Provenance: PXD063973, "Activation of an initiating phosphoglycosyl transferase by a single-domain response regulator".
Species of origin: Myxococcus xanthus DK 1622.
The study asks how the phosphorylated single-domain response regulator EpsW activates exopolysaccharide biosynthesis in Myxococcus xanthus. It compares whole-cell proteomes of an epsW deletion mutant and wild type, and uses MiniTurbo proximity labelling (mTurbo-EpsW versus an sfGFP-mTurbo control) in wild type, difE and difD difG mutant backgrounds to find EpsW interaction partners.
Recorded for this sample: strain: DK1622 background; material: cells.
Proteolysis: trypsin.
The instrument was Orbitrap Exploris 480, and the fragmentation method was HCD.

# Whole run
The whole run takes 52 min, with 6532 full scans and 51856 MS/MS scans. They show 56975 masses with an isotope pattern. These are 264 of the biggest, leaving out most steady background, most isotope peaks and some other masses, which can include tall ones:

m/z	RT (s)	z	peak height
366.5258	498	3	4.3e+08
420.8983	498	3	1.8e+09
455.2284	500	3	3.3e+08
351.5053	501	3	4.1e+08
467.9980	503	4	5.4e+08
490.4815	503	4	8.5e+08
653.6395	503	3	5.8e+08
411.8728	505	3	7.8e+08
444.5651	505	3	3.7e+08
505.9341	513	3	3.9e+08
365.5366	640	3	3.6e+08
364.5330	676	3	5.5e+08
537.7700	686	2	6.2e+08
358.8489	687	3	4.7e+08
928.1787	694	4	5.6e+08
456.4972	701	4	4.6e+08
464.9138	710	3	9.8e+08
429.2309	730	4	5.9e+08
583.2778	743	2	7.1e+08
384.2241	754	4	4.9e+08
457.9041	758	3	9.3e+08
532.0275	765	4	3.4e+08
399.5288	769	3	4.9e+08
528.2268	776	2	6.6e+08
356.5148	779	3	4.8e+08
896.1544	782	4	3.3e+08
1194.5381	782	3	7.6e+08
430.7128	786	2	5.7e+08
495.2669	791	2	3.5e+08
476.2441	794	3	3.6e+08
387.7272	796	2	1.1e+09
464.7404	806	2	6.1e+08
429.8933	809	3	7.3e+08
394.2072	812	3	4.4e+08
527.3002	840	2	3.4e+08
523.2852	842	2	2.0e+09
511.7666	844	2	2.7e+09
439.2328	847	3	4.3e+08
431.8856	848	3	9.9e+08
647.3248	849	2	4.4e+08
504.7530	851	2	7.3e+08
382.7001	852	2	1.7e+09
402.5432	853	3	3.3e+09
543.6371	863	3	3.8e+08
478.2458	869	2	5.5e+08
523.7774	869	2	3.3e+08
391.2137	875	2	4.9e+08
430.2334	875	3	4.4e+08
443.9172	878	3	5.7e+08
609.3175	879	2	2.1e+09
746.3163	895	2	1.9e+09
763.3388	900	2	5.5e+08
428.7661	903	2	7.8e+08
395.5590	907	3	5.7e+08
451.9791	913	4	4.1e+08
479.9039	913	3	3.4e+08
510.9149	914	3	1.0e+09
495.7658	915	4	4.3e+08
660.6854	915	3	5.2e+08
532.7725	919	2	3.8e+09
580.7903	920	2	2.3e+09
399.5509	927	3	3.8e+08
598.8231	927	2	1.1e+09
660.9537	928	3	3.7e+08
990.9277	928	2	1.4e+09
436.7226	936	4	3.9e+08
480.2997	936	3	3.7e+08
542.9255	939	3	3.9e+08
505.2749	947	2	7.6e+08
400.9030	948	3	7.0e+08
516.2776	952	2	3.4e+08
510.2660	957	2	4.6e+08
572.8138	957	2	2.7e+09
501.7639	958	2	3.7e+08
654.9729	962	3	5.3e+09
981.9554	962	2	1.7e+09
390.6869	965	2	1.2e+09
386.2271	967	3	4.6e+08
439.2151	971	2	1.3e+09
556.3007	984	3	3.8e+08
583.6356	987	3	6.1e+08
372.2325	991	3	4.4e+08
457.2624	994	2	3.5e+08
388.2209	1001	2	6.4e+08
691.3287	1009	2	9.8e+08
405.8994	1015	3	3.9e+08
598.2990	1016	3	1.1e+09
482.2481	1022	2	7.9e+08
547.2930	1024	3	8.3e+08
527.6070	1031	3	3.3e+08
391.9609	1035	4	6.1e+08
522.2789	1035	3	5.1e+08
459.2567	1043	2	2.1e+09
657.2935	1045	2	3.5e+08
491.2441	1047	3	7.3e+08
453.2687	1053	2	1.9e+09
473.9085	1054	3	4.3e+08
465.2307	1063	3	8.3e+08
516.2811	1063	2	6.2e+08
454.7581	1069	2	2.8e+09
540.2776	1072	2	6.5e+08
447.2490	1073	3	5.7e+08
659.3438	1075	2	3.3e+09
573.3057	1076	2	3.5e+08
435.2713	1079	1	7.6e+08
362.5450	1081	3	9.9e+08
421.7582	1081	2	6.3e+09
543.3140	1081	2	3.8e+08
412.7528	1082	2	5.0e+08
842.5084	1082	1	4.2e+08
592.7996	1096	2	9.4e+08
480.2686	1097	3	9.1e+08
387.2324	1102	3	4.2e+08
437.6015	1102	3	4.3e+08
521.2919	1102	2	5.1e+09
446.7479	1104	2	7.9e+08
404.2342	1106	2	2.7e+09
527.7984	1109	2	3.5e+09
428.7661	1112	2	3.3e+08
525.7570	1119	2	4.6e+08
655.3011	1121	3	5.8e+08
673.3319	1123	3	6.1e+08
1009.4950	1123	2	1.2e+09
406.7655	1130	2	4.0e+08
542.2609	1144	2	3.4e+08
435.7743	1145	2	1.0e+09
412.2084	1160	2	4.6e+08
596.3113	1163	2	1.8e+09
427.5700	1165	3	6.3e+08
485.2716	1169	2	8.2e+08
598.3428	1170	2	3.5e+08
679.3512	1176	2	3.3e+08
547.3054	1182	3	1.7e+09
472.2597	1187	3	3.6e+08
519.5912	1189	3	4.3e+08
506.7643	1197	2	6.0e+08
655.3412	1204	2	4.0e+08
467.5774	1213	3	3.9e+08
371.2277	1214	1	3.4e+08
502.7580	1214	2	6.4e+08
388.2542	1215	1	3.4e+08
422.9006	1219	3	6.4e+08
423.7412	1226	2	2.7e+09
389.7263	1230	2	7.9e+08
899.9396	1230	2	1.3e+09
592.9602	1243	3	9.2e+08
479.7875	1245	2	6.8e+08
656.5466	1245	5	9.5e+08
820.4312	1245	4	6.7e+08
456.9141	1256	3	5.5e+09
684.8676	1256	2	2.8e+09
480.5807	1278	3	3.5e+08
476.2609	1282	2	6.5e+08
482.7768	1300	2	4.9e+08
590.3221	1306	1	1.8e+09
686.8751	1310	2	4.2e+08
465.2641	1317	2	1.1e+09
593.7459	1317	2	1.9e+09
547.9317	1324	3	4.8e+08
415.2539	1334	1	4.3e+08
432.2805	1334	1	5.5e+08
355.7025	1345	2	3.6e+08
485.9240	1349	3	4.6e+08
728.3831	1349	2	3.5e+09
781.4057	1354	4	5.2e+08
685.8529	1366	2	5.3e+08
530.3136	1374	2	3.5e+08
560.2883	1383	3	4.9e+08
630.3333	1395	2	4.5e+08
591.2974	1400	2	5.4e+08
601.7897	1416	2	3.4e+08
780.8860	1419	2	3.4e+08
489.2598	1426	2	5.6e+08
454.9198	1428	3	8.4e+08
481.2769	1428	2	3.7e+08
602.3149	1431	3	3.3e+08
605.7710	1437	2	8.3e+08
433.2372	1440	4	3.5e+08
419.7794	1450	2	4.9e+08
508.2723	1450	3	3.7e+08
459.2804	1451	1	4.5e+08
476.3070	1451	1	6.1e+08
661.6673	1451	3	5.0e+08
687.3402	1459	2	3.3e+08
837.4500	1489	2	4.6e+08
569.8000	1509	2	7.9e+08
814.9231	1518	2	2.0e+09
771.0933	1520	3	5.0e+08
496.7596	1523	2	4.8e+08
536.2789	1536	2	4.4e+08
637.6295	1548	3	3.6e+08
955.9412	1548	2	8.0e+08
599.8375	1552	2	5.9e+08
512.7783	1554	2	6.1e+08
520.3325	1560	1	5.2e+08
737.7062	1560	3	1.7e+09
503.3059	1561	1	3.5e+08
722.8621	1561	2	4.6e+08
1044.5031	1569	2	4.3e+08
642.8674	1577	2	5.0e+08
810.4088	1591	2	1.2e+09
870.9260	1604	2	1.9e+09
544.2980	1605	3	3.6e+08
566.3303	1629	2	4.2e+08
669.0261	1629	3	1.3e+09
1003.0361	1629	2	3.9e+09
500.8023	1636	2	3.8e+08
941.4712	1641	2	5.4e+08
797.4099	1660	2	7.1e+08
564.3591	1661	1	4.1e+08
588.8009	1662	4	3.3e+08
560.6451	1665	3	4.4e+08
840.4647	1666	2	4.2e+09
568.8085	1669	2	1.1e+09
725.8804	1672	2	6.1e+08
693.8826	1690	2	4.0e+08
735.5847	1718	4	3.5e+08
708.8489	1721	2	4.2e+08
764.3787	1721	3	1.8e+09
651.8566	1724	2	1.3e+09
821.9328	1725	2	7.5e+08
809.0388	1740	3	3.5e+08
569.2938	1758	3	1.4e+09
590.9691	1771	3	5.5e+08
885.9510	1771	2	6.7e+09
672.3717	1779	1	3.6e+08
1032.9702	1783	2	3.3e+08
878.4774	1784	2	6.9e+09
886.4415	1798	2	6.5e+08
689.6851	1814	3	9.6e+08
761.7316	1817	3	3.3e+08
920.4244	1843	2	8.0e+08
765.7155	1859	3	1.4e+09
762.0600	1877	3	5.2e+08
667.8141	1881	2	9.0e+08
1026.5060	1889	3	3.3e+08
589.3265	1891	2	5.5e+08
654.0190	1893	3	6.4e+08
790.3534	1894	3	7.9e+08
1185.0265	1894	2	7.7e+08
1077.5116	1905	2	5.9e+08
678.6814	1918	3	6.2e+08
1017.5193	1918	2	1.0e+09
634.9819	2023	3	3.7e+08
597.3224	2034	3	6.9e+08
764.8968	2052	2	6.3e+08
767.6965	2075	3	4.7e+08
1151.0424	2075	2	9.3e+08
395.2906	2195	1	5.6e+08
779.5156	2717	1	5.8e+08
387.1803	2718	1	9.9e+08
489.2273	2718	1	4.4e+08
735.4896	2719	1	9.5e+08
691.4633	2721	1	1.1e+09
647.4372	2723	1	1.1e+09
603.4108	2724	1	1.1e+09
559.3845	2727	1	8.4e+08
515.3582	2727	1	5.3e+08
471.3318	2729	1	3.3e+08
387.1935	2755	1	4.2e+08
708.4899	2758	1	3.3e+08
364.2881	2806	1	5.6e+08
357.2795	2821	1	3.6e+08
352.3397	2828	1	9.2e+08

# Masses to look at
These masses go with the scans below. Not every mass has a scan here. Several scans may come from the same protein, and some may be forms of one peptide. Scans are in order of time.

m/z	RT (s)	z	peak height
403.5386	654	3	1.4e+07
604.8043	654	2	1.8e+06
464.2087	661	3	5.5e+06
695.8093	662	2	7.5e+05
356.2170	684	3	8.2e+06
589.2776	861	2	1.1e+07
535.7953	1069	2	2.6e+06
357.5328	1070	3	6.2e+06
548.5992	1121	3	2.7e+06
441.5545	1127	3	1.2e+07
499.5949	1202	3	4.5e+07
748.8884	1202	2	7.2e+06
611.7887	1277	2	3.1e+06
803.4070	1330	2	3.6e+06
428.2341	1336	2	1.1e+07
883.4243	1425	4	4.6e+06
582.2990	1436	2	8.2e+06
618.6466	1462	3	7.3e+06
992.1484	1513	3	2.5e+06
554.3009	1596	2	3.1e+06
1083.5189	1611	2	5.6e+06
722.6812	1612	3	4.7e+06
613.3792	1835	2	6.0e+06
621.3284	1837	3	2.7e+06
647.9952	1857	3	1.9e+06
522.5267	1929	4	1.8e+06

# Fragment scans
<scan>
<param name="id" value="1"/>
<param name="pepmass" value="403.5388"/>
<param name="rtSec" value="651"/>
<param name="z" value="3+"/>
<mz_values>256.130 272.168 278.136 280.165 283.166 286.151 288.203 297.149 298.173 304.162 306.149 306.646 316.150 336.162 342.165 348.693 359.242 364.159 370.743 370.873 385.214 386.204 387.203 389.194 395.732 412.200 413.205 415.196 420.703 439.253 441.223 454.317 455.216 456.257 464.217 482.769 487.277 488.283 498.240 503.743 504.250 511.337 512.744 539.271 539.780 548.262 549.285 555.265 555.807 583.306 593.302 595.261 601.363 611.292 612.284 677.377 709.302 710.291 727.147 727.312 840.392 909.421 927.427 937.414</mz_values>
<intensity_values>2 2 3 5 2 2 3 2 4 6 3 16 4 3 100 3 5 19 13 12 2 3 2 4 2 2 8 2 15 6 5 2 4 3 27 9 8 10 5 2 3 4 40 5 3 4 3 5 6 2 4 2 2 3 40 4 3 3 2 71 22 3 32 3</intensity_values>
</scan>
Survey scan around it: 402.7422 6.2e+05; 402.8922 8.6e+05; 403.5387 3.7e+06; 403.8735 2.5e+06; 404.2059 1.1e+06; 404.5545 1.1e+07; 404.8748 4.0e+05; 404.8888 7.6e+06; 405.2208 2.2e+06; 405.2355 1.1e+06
Fragment assignments:
ion	m/z
internal-APS	256.130
y5++	278.136
internal-PSI-H2O	280.165
y2-H2O+	286.151
internal-PSI	298.173
y2+	304.162
y6++	306.646
internal-SID	316.150
y10+++	342.165
y7++	364.159
internal-PSID	413.205
y8++	420.703
y3+	441.223
y9-H2O++	455.216
y9++	464.217
y4+	498.240
y10-H2O++	503.743
y10++	512.744
y11++	548.262
y5+	555.265
y6-NH3+	595.261
y6+	612.284
y7-H2O+	709.302
y7-NH3+	710.291
y7+	727.312
y8+	840.392
y9-H2O+	909.421
y9+	927.427
Suggested sequence: IAPSIDGGGHER - very strong

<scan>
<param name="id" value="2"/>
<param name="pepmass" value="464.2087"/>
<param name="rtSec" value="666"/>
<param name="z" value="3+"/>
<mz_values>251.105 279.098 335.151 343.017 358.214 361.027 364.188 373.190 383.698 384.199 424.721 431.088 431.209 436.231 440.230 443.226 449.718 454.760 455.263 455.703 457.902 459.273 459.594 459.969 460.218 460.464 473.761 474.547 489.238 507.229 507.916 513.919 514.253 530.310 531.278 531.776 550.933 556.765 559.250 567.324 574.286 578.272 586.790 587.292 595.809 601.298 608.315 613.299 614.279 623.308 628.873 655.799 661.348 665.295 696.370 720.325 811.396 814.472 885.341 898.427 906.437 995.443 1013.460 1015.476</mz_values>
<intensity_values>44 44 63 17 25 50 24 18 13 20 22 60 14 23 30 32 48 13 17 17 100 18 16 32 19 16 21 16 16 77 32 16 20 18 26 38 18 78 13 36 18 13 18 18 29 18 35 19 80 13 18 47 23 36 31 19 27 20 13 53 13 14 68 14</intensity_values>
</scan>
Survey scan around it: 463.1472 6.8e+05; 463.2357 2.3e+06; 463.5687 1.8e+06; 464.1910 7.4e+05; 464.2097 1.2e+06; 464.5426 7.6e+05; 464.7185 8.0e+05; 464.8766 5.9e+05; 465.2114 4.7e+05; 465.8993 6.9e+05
Fragment assignments:
ion	m/z
a2+	251.105
b2+	279.098
y7++	449.718
y8++	507.229
y9++	556.765
y4+	567.324
y10++	614.279
y5+	696.370
y6+	811.396
y7+	898.427
y8-H2O+	995.443
y8+	1013.460
Suggested sequence: YDVDSDETYRK - very strong

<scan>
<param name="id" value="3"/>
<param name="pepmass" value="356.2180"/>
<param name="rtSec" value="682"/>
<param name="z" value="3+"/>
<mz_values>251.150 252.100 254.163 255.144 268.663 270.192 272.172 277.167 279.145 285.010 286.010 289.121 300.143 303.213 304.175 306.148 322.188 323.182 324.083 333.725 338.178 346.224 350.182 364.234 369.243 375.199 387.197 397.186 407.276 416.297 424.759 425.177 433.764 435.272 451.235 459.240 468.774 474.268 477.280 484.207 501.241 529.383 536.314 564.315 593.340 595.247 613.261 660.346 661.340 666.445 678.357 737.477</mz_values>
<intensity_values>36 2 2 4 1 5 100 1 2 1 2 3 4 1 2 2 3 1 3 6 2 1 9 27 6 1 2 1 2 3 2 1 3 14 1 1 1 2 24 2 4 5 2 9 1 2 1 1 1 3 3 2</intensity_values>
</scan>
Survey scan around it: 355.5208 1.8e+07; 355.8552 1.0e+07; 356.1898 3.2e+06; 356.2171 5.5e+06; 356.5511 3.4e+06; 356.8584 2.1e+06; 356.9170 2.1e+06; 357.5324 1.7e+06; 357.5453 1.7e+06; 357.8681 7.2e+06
Fragment assignments:
ion	m/z
y2+	303.213
y5++	333.725
y6++	369.243
y3+	416.297
y7-H2O++	424.759
y7++	433.764
y8++	477.280
y4+	529.383
y5+	666.445
y6+	737.477
Suggested sequence: ISEAHLLKR - very strong
Likely co-fragmented peptide: LHLAENDPR (3+, m/z 355.52): b2+ 251.150, y2+ 272.172, b3+ 364.234, y3+ 387.197, b4+ 435.272, y4+ 501.241, b5+ 564.315, b6+ 678.357

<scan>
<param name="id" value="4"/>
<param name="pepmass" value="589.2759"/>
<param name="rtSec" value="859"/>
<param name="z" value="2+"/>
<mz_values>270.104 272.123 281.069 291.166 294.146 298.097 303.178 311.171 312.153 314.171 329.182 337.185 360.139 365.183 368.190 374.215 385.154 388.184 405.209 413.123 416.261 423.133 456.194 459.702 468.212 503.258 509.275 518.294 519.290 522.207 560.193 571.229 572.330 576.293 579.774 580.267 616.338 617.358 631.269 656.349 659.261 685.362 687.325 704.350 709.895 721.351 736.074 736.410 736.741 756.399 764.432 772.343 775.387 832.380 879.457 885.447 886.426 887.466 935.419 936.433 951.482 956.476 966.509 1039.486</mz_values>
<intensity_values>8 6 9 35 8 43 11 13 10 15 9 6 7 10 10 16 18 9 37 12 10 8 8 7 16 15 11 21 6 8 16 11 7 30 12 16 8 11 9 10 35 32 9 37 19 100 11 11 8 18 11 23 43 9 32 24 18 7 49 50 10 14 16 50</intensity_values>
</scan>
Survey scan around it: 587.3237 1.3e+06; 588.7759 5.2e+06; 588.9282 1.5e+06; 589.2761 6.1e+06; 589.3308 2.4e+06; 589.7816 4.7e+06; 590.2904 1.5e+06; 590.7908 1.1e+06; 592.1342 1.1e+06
Fragment assignments:
ion	m/z
y2+	303.178
b3-H2O+	385.154
y3+	416.261
b4-H2O+	456.194
y7-NH3++	459.702
y7++	468.212
y4+	576.293
prec-H2O++	580.267
y5-NH3+	687.325
y5+	704.350
y6+	775.387
y7+	935.419
Suggested sequence: EIC[+57.0215]AQC[+57.0215]LQR - very strong
Likely co-fragmented peptide: IAESC[+57.0215]LEGAAR (2+, m/z 588.79): b3+ 314.171, y4+ 374.215, y5+ 503.258, y6+ 616.338

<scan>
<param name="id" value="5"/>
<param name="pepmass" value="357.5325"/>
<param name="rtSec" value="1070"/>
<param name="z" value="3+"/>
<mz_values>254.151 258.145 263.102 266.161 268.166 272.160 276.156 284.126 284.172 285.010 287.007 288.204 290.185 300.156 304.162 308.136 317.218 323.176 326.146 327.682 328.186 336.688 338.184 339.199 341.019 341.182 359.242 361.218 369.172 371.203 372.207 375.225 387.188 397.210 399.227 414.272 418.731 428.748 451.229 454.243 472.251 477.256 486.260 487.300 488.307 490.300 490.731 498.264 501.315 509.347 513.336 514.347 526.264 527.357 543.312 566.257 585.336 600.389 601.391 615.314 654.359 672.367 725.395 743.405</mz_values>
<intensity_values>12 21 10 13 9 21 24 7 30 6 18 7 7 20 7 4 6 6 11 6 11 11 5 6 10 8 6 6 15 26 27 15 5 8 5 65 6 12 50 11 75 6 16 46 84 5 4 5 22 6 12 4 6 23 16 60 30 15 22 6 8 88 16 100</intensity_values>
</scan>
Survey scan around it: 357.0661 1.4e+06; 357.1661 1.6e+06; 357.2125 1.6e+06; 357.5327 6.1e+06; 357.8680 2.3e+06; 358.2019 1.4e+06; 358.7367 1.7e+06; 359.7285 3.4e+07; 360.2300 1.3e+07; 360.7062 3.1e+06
Fragment assignments:
ion	m/z
internal-LAS-H2O	254.151
y2-H2O+	266.161
internal-LAS	272.160
y2+	284.172
internal-DLA	300.156
internal-TSH-H2O	308.136
internal-TSH	326.146
y6-H2O++	327.682
b3+	328.186
y6++	336.688
y3+	371.203
y7++	372.207
internal-DLAS	387.188
b4+	399.227
y8++	428.748
y4-H2O+	454.243
y4+	472.251
y9-H2O++	477.256
b5+	486.260
y5+	585.336
y6-H2O+	654.359
y6+	672.367
y7-H2O+	725.395
y7+	743.405
Suggested sequence: VDLASITSHK - very strong

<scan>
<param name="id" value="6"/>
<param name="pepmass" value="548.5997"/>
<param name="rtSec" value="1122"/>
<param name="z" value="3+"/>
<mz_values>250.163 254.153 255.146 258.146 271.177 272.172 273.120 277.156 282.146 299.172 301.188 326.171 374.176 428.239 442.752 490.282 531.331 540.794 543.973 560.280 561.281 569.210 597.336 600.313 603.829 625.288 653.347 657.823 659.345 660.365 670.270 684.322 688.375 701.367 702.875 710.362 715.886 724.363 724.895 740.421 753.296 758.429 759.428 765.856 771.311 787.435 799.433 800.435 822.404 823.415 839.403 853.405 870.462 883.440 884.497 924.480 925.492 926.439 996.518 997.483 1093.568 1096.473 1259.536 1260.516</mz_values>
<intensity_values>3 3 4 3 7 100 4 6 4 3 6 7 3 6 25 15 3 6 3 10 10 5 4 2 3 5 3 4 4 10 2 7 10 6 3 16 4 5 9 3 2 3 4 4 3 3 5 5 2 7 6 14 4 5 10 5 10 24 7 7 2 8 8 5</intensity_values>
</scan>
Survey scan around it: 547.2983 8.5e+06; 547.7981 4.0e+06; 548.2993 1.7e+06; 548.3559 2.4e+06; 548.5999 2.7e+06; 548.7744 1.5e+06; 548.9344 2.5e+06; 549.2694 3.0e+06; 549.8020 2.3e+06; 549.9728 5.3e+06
Fragment assignments:
ion	m/z
y2-NH3+	255.146
y2+	272.172
b2+	277.156
y5++	299.172
internal-PLD	326.171
y5+	597.336
y12++	684.322
y13++	765.856
y7+	799.433
y7+ 13C	800.435
y8+	870.462
Suggested sequence: IYMDNHATTPLDPR - very strong

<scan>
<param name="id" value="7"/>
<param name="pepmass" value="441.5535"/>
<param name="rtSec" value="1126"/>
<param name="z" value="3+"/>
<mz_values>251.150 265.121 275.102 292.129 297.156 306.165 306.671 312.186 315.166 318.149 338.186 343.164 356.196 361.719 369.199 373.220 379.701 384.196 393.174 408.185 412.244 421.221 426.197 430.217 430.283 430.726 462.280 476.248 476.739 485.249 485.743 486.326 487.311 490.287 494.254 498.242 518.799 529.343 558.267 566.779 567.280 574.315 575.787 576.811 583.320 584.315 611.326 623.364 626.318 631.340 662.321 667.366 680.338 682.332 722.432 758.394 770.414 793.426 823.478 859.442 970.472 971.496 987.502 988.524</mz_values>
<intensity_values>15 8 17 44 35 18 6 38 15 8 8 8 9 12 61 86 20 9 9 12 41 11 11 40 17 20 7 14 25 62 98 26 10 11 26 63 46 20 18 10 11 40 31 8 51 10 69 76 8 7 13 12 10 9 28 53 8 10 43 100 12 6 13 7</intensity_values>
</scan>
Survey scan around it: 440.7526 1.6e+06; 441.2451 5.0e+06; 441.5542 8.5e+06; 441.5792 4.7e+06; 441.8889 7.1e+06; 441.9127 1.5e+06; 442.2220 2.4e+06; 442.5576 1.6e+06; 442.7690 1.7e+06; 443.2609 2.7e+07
Fragment assignments:
ion	m/z
internal-TY	265.121
internal-YQ	292.129
y5++	306.165
b3-H2O+	318.149
y3+	369.199
y6++	379.701
internal-TYQ	393.174
y7-H2O++	421.221
y8-H2O++	485.249
y8-NH3++	485.743
y8++	494.254
y4+	498.242
y9-H2O++	566.779
y9-H2O++ 13C	567.280
y9++	575.787
y5+	611.326
y6+	758.394
y7+	859.442
y8-NH3+	970.472
y8+	987.502
Suggested sequence: ATYQTFLEHGR - very strong

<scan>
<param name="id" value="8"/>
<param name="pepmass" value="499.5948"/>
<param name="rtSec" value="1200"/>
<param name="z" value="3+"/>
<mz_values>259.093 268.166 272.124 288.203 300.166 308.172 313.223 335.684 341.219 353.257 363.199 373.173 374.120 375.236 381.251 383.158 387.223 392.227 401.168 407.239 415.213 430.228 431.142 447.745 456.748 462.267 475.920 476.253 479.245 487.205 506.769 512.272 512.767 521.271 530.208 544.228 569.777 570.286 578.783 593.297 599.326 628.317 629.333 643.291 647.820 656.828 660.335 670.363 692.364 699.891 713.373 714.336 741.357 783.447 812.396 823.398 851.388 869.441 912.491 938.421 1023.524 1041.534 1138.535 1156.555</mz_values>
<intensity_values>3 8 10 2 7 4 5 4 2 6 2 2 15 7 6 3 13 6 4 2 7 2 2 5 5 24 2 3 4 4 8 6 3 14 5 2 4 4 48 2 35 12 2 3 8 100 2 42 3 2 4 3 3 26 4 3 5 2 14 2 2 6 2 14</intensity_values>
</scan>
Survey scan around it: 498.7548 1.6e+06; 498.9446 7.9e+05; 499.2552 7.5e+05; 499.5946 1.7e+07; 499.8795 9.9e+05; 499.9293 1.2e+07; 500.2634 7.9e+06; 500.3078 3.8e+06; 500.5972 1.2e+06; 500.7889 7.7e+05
Fragment assignments:
ion	m/z
internal-EE	259.093
internal-GVD	272.124
y2+	288.203
y5++	300.166
a4+	313.223
y6++	335.684
b4+	341.219
internal-DEE	374.120
y3+	375.236
y7++	392.227
internal-GVDE	401.168
y8-H2O++	447.745
y8++	456.748
y4+	462.267
internal-DEEL	487.205
y9++	521.271
y10-H2O++	569.777
y10++	578.783
y5+	599.326
y11++	628.317
y12-H2O++	647.820
y12++	656.828
y6+	670.363
y13++	713.373
b7+	714.336
y7+	783.447
y8+	912.491
y9-H2O+	1023.524
y9+	1041.534
y10+	1156.555
Suggested sequence: ALGVDEELAHSSIR - very strong

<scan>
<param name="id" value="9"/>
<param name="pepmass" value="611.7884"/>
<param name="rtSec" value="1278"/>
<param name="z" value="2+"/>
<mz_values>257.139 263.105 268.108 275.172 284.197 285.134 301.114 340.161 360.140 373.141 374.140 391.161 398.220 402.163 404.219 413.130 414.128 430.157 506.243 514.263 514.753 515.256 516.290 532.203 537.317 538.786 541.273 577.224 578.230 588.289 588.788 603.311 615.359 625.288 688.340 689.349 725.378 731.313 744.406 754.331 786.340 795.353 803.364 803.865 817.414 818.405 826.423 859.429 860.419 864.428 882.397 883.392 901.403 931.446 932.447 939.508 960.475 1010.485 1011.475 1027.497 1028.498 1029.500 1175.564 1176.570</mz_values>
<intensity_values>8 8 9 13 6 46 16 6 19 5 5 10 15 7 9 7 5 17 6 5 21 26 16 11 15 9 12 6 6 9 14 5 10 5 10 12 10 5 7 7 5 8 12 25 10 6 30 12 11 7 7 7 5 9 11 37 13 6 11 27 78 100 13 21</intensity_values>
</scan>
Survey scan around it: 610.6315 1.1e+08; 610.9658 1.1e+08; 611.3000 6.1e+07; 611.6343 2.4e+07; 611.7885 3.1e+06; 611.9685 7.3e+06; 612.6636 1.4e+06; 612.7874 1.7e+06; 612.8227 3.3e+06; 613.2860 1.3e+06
Fragment assignments:
ion	m/z
b2+	263.105
y5+	516.290
y6+	615.359
y7+	744.406
y8+	859.429
y9+	960.475
Suggested sequence: DFTDEVAQAAR - strong

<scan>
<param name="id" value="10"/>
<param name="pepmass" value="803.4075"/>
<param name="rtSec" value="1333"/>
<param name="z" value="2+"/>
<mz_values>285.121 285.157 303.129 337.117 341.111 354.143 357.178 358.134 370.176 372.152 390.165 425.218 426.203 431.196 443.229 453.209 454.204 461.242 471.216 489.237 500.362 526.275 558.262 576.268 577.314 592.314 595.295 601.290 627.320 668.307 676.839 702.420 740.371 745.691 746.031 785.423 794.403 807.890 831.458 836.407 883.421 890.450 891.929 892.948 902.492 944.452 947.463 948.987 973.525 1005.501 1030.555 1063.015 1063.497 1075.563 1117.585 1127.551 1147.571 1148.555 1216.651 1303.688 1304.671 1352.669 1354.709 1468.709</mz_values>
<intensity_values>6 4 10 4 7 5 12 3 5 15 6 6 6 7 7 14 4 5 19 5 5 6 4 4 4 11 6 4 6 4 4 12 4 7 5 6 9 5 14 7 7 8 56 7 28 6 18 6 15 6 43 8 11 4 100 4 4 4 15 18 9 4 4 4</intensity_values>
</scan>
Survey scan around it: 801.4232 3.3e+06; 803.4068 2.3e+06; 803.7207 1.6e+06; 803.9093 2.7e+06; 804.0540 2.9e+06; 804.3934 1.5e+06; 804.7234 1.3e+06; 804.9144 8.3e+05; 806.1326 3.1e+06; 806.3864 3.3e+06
Fragment assignments:
ion	m/z
b4-H2O+	285.121
b4+	303.129
b5-H2O+	372.152
b5+	390.165
b6-H2O+	471.216
b6+	489.237
y4+	500.362
b7-H2O+	558.262
b7+	576.268
y6+	702.420
prec-H2O++	794.403
y7+	831.458
y8+	902.492
y9+	973.525
y10+	1030.555
y11+	1117.585
y12+	1216.651
y13+	1303.688
Suggested sequence: SGGTSVSGAAESDLLVR - very strong

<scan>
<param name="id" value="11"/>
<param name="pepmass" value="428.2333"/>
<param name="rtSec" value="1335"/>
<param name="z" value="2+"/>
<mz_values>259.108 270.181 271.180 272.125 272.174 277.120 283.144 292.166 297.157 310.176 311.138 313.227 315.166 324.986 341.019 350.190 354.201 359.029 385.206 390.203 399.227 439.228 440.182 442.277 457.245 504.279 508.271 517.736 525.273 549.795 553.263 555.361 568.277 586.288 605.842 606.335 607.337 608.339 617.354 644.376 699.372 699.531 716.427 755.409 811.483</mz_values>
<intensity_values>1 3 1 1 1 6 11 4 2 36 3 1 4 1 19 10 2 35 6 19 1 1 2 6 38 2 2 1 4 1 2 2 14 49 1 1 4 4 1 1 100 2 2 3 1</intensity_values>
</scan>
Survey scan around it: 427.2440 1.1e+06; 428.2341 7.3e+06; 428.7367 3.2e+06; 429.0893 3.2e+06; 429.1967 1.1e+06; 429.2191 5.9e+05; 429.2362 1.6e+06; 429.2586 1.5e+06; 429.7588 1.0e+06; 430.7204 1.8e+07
Fragment assignments:
ion	m/z
internal-EF-H2O	259.108
b3+	270.181
internal-EF	277.120
internal-FY-CO	283.144
y2-H2O+	292.166
y2+	310.176
internal-FY	311.138
y5++	350.190
internal-IEF	390.203
b4+	399.227
internal-EFY	440.182
y3+	457.245
internal-IEFY	553.263
y4-H2O+	568.277
y4+	586.288
y5+	699.372
Suggested sequence: GVIEFYK - very strong

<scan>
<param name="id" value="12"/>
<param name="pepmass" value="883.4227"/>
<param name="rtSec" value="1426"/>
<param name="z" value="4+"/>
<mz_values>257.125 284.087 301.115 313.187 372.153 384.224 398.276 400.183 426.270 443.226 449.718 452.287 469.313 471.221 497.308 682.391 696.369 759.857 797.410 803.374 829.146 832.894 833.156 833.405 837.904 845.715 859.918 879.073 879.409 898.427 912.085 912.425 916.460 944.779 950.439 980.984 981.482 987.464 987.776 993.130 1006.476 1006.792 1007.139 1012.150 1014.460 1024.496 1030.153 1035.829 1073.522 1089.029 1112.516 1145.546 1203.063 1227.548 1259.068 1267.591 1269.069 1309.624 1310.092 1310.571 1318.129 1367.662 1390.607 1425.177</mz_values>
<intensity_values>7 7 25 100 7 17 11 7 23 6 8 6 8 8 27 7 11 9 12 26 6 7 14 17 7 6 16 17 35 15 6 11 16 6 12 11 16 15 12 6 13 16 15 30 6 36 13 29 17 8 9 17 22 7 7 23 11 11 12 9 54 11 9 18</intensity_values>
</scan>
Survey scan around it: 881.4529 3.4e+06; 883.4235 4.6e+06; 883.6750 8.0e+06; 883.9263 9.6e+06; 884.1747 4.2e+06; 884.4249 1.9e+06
Against scan 2, the neutral mass is about 2140.06 Da heavier. Recurring here: scan 2's y5+, y7+ and y7++.
Fragment assignments:
ion	m/z
internal-AGQ	257.125
internal-GQD	301.115
b3+	313.187
internal-AGQD	372.153
internal-AQLA	384.224
a4+	398.276
internal-GQDV	400.183
b4+	426.270
y7++	449.718
a5+	469.313
b5+	497.308
b7+	682.391
y5+	696.369
y12++	759.857
b8+	797.410
y13++	803.374
y14++	859.918
y22+++	879.073
y22+++ 13C	879.409
y7+	898.427
y23+++	912.085
y23+++ 13C	912.425
y15++	916.460
y24+++	950.439
y16++	980.984
y16++ 13C	981.482
y25+++	993.130
y17++	1024.496
y9+	1112.516
y19++	1145.546
y20++	1203.063
y10+	1227.548
y21-NH3++	1259.068
y21++	1267.591
y11+	1390.607
Suggested sequence: LAQLAGQDVTEDNQSELLSKYDVDSDETYRK - very strong

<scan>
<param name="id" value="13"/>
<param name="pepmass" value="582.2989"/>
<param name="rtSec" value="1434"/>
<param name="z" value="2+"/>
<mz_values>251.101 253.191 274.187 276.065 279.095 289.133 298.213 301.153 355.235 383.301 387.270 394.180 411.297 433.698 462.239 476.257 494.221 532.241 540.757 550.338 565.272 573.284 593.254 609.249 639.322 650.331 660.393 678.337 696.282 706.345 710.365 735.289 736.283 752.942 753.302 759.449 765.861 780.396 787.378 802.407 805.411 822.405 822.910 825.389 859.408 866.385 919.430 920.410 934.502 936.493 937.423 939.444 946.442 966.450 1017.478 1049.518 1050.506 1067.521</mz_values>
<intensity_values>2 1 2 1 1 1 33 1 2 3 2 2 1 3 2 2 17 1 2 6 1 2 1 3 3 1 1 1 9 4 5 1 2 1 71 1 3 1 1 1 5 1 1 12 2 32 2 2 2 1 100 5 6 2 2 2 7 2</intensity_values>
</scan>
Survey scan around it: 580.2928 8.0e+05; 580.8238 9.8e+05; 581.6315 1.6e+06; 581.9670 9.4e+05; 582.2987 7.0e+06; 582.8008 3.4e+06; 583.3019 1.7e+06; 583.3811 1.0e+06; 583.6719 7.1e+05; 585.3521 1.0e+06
Fragment assignments:
ion	m/z
y2-NH3+	289.133
b3+	298.213
internal-IAIG	355.235
a4+	383.301
b4+	411.297
y8++	433.698
y4+	494.221
y5+	609.249
y6+	696.282
y7-H2O+	735.289
y7+	753.302
y8+	866.385
y9+	937.423
y10+	1050.506
Suggested sequence: IIAIGSDGMMR - very strong
Likely co-fragmented peptide: VLGKDYELNC[+57.0215]YLVR (3+, m/z 581.30): y2+ 274.187, y3+ 387.270, y4+ 550.338, y5+ 710.365, b7+ 805.411

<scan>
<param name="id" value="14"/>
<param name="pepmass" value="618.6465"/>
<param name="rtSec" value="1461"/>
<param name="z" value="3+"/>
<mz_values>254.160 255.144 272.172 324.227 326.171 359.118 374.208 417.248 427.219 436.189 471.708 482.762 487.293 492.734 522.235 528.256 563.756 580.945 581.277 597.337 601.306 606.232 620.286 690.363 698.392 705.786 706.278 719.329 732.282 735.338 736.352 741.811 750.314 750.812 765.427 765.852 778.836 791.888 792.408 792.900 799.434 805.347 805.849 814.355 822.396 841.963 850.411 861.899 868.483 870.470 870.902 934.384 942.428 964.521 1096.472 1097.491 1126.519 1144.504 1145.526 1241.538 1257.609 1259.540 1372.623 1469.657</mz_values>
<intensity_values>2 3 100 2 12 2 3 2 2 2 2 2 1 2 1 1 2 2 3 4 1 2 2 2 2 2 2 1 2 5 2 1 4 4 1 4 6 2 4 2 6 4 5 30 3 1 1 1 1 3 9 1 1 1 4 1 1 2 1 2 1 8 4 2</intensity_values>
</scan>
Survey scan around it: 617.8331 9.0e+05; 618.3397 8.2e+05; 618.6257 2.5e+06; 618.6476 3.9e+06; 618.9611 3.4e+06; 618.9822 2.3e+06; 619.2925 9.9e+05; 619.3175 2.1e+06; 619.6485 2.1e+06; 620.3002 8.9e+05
Compared with scan 6, this peptide measures about 210.14 Da heavier. Recurring here: scan 6's y2+, y5+, y7+, y8+ and y13++. Moved by the same mass: scan 6's b2+ to 487.293 (b4+ here).
Fragment assignments:
ion	m/z
y2-H2O+	254.160
y2-NH3+	255.144
y2+	272.172
b3+	324.227
internal-PLD	326.171
internal-PIY	374.208
y8-NH3++	427.219
b4+	487.293
b8++	492.734
b9++	528.256
y5+	597.337
b11-H2O++	620.286
y6+	698.392
y13++	765.852
b14++	791.888
y7+	799.434
y14++	822.396
y8+	870.470
b11+	1257.609
Suggested sequence: LPIYMDNHATTPLDPR - very strong

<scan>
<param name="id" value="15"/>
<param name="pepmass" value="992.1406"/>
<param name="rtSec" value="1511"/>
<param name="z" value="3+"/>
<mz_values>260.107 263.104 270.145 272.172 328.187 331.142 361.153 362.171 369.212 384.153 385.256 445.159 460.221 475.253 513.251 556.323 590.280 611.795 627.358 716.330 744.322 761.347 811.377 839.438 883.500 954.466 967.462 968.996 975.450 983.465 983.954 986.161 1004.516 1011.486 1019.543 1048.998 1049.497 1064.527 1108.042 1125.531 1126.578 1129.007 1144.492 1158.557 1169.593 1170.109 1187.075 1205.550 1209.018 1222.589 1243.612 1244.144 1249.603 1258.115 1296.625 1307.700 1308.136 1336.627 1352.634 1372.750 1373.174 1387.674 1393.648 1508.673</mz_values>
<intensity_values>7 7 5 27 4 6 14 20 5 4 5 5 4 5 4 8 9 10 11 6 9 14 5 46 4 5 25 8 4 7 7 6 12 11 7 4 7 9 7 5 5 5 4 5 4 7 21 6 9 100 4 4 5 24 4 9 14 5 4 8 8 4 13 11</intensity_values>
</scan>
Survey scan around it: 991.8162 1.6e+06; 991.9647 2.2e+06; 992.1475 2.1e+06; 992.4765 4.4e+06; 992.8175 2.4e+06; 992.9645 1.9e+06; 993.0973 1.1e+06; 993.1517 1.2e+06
Fragment assignments:
ion	m/z
internal-C[+57.0215]VA	331.142
b3+	361.153
b4+	460.221
b5-H2O+	513.251
prec-H2O+++	986.161
y9+	1004.516
y18++	1064.527
y19++	1108.042
y20++	1158.557
b22++	1187.075
y22++	1222.589
y23-NH3++	1249.603
y23++	1258.115
y11+	1296.625
y25++	1387.674
Suggested sequence: TVC[+57.0215]VAAGTSPNVTYEKEYPGTFQLDAR - strong

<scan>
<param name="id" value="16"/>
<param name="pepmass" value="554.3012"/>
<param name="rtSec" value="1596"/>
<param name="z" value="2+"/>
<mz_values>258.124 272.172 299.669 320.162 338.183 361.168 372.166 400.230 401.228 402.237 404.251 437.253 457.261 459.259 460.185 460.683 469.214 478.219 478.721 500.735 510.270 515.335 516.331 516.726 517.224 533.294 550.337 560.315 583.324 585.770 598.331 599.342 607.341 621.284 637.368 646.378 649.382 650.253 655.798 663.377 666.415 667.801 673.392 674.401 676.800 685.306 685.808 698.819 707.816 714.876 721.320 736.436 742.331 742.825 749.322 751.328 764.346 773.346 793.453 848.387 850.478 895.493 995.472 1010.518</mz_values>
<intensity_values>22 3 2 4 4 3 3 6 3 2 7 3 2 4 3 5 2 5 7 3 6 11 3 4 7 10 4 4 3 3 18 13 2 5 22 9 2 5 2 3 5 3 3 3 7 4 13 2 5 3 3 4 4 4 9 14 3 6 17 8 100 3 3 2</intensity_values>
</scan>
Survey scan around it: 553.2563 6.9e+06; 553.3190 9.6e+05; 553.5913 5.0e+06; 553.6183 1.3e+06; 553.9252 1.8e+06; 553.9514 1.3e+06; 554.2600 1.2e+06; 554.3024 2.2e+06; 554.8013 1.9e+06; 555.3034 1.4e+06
Fragment assignments:
ion	m/z
b2+	258.124
y2+	338.183
b4+	372.166
y3+	437.253
y9-NH3++	510.270
y4+	550.337
y5+	637.368
y6+	736.436
y7+	793.453
y8+	850.478
Suggested sequence: AWGGVSLVYR - very strong

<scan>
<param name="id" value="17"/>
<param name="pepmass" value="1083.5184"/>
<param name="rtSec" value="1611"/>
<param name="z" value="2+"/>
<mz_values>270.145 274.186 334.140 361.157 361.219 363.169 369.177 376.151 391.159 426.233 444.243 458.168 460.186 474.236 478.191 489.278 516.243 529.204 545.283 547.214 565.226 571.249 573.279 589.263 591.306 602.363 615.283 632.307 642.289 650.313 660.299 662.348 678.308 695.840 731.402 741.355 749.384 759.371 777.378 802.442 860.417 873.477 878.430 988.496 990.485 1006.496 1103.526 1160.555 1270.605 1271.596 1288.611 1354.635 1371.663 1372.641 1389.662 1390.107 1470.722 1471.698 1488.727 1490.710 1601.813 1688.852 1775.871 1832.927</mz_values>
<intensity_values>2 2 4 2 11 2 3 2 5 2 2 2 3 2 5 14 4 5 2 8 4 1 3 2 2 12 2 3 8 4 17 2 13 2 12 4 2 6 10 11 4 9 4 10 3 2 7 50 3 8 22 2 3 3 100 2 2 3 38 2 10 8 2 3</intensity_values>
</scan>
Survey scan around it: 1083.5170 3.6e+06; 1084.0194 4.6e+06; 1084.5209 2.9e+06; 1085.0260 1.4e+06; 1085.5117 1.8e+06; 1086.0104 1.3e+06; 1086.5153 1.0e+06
Fragment assignments:
ion	m/z
y2+	274.186
b3+	334.140
y3+	361.219
a4+	363.169
b4+	391.159
b5-H2O+	460.186
b5+	478.191
y4+	489.278
b6-H2O+	547.214
b6+	565.226
y5+	602.363
a7+	650.313
b7-H2O+	660.299
b7+	678.308
y6+	731.402
a8+	749.384
b8-H2O+	759.371
b8+	777.378
y7+	802.442
b9-H2O+	860.417
y8+	873.477
b9+	878.430
y9+	988.496
y19++	990.485
b10+	1006.496
y10+	1103.526
y11+	1160.555
y12-H2O+	1270.605
y12-NH3+	1271.596
y12+	1288.611
y13-H2O+	1371.663
y13-NH3+	1372.641
y13+	1389.662
y14-H2O+	1470.722
y14-NH3+	1471.698
y14+	1488.727
y15+	1601.813
y16+	1688.852
y17+	1775.871
Suggested sequence: DAFGSSLVTQGDDAAEIQSVR - weak; alternatively DAFGSSLVTQGDDAAELQSVR - weak

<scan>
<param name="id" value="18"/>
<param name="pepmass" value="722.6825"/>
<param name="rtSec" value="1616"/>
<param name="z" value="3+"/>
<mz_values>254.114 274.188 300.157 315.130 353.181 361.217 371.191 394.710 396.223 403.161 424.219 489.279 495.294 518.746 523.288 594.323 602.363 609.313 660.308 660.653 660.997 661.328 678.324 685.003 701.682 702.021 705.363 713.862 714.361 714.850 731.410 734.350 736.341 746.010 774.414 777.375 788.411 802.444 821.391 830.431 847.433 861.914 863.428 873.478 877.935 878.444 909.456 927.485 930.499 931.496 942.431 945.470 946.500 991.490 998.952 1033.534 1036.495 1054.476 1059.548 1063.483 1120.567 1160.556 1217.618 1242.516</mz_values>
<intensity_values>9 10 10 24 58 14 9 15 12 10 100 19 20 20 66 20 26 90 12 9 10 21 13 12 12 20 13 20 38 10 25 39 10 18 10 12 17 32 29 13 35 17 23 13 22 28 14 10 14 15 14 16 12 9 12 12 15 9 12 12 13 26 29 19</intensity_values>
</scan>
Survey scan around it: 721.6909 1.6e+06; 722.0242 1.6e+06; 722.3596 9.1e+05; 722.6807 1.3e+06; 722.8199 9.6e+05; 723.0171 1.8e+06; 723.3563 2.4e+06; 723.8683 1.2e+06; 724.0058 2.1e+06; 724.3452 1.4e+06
Fragment assignments:
ion	m/z
y2+	274.188
y3+	361.217
y4+	489.279
y5+	602.363
y6+	731.410
b8+	777.375
y7+	802.444
y8+	873.478
y11+	1160.556
Suggested sequence: DAFGSSLVTQGDDAAEIQSVR - weak; alternatively DAFGSSLVTQGDDAAELQSVR - weak
Likely co-fragmented peptide: QAWEGVLNSAVDR (2+, m/z 722.86): y6+ 661.328, y7+ 774.414, y9+ 930.499, y10+ 1059.548

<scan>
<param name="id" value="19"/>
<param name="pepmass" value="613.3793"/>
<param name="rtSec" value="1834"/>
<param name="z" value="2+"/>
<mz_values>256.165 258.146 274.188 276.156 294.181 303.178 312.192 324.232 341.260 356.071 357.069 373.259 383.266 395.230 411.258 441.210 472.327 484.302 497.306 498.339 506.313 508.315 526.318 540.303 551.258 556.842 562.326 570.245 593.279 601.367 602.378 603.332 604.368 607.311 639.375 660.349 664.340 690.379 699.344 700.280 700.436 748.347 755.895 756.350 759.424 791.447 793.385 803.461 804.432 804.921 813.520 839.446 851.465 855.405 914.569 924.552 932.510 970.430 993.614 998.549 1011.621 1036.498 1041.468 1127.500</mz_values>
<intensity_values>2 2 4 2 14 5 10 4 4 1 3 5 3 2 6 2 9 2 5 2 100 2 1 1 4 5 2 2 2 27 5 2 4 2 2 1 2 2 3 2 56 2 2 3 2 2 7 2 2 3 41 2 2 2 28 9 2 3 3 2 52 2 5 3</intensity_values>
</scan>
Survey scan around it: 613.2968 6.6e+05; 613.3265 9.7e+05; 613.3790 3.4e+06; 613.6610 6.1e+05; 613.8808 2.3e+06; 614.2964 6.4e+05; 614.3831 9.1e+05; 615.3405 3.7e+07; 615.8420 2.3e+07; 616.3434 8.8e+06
Fragment assignments:
ion	m/z
y2+	274.188
b3-H2O+	294.181
b3+	312.192
y3+	373.259
b4-H2O+	395.230
internal-PTIV	411.258
y4+	472.327
y9-H2O++	497.306
y9++	506.313
b5-H2O+	508.315
internal-PTIVE	540.303
y10++	556.842
y5+	601.367
internal-PTIVEV	639.375
y6+	700.436
y7+	813.520
y8+	914.569
y9-H2O+	993.614
y9+	1011.621
Suggested sequence: LTPTIVEVVVR - very strong

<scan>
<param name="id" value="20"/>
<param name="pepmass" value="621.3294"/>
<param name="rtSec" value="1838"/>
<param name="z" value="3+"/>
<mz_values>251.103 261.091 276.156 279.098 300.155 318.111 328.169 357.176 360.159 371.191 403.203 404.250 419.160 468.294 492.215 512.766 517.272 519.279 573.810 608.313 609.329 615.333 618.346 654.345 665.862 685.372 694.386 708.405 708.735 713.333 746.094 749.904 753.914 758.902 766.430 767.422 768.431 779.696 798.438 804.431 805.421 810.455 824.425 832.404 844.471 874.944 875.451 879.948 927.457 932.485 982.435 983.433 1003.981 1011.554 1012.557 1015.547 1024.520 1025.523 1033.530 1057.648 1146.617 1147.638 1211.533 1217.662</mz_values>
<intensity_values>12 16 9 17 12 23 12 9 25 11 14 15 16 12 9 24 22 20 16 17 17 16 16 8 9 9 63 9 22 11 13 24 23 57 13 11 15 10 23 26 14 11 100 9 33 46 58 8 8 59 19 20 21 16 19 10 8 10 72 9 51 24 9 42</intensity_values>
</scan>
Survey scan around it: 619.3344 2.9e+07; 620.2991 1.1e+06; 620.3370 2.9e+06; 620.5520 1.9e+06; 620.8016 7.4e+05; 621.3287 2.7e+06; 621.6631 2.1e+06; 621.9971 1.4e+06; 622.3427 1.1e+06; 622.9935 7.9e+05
Fragment assignments:
ion	m/z
internal-ME	261.091
y2+	276.156
internal-EGL	300.155
internal-MEG	318.111
b3-H2O+	328.169
internal-EGLA	371.191
y3+	404.250
internal-TMEG	419.160
y9++	517.272
y4+	519.279
y10++	573.810
y11++	609.329
prec-H2O+++	615.333
y5+	618.346
y12++	665.862
y13-H2O++	685.372
y13++	694.386
y14-H2O++	749.904
y14++	758.902
y6+	804.431
y15++	824.425
y16++	874.944
y7+	875.451
y8+	932.485
y9+	1033.530
y10+	1146.617
y11+	1217.662
Suggested sequence: LTMEGLALTGAWVDKEK - very strong

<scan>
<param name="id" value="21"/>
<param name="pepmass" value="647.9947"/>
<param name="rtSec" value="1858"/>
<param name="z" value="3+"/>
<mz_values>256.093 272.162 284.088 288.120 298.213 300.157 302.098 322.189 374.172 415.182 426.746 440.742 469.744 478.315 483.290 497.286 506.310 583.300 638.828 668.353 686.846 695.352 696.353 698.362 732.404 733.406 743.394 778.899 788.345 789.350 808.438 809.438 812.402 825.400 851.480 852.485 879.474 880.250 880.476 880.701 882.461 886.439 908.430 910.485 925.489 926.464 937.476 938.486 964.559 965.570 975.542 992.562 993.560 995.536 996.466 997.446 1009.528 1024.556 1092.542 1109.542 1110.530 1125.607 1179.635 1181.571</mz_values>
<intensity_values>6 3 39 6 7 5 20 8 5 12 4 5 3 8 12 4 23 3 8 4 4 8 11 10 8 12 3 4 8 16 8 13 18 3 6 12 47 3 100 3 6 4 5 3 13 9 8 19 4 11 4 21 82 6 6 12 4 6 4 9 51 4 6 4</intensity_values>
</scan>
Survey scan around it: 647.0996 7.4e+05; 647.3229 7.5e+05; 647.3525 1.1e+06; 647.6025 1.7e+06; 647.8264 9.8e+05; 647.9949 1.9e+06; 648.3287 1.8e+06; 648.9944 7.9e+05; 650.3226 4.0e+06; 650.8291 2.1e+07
Fragment assignments:
ion	m/z
b3+	272.162
y6+	698.362
y7+	812.402
y16++	886.439
y8+	925.489
y9+	1024.556
y10+	1125.607
Suggested sequence: GLTDALDMTVINGSLEHR - strong

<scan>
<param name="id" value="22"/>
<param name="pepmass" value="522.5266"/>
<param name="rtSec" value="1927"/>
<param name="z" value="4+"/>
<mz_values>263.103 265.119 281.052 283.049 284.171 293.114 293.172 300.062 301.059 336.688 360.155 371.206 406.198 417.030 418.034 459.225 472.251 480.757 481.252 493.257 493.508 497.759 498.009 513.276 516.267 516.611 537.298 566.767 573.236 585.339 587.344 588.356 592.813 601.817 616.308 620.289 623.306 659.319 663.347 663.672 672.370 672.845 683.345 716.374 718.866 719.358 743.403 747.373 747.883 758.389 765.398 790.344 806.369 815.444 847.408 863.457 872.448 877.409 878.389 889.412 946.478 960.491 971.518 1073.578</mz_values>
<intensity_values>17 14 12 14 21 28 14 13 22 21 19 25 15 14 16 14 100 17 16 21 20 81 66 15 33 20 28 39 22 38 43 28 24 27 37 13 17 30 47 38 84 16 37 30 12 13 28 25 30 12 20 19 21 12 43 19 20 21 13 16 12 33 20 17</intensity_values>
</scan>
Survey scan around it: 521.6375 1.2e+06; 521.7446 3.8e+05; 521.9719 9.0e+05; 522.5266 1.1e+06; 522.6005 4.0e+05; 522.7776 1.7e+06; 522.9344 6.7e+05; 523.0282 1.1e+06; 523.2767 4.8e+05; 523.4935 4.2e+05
Against scan 5, this peptide measures about 1016.50 Da heavier. Recurring here: that scan's y2+, y3+, y4+, y5+, y6+, y6++ and y7+.
Fragment assignments:
ion	m/z
y2+	284.171
y5++	293.172
y6++	336.688
internal-PFD	360.155
y3+	371.206
b4+	459.225
y4+	472.251
y18++++	497.759
y18++++ 13C	498.009
y5+	585.339
b11++	616.308
y18+++	663.347
y6+	672.370
b12++	672.845
y7+	743.403
y14++	765.398
y16-H2O++	863.457
y16++	872.448
b8+	889.412
y9+	971.518
Suggested sequence: VPFDVEAMKVDLASITSHK - very strong

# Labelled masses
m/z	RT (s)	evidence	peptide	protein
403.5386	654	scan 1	IAPSIDGGGHER	iscS
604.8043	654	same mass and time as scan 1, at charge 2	IAPSIDGGGHER	iscS
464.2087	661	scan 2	YDVDSDETYRK	iscS
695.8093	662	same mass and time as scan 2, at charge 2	YDVDSDETYRK	iscS
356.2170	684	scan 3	ISEAHLLKR	FAD-binding FR-type domain-containing protein (Q1D1I7)
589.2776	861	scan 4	EIC[+57.0215]AQC[+57.0215]LQR	FAD-binding FR-type domain-containing protein (Q1D1I7)
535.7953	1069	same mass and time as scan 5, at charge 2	VDLASITSHK	iscS
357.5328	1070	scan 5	VDLASITSHK	iscS
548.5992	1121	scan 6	IYMDNHATTPLDPR	iscS
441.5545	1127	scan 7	ATYQTFLEHGR	FAD-binding FR-type domain-containing protein (Q1D1I7)
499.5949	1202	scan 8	ALGVDEELAHSSIR	iscS
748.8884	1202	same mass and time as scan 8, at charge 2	ALGVDEELAHSSIR	iscS
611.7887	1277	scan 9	DFTDEVAQAAR	FAD-binding FR-type domain-containing protein (Q1D1I7)
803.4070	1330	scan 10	SGGTSVSGAAESDLLVR	FAD-binding FR-type domain-containing protein (Q1D1I7)
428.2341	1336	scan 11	GVIEFYK	iscS
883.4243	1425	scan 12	LAQLAGQDVTEDNQSELLSKYDVDSDETYRK	iscS
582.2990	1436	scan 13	IIAIGSDGMMR	FAD-binding FR-type domain-containing protein (Q1D1I7)
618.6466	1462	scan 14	LPIYMDNHATTPLDPR	iscS
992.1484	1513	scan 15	TVC[+57.0215]VAAGTSPNVTYEKEYPGTFQLDAR	FAD-binding FR-type domain-containing protein (Q1D1I7)
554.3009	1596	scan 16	AWGGVSLVYR	FAD-binding FR-type domain-containing protein (Q1D1I7)
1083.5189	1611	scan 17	DAFGSSLVTQGDDAAEIQSVR (I or L uncertain)	FAD-binding FR-type domain-containing protein (Q1D1I7)
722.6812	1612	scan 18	DAFGSSLVTQGDDAAEIQSVR (I or L uncertain)	FAD-binding FR-type domain-containing protein (Q1D1I7)
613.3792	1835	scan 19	LTPTIVEVVVR	FAD-binding FR-type domain-containing protein (Q1D1I7)
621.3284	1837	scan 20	LTMEGLALTGAWVDKEK	FAD-binding FR-type domain-containing protein (Q1D1I7)
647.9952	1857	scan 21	GLTDALDMTVINGSLEHR	iscS
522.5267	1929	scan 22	VPFDVEAMKVDLASITSHK	iscS

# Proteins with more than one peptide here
- Scans 1, 2, 5, 6, 8, 11, 12, 14, 21 and 22: 10 peptides of Cysteine desulfurase IscS (iscS, Q1D2G6). These scans cover residues 8-23, 88-94, 133-163, 241-259, 279-290, 333-350 and 395-408 of its 458 residues.
- Scans 3, 4, 7, 9, 10, 13, 15, 16, 17, 18, 19 and 20: 11 peptides of FAD-binding FR-type domain-containing protein (MXAN_5336, Q1D1I7). These scans cover residues 61-77, 211-231, 362-370, 685-695, 719-728, 799-825, 909-919, 944-954, 985-1001, 1146-1156 and 1190-1198 of its 1259 residues.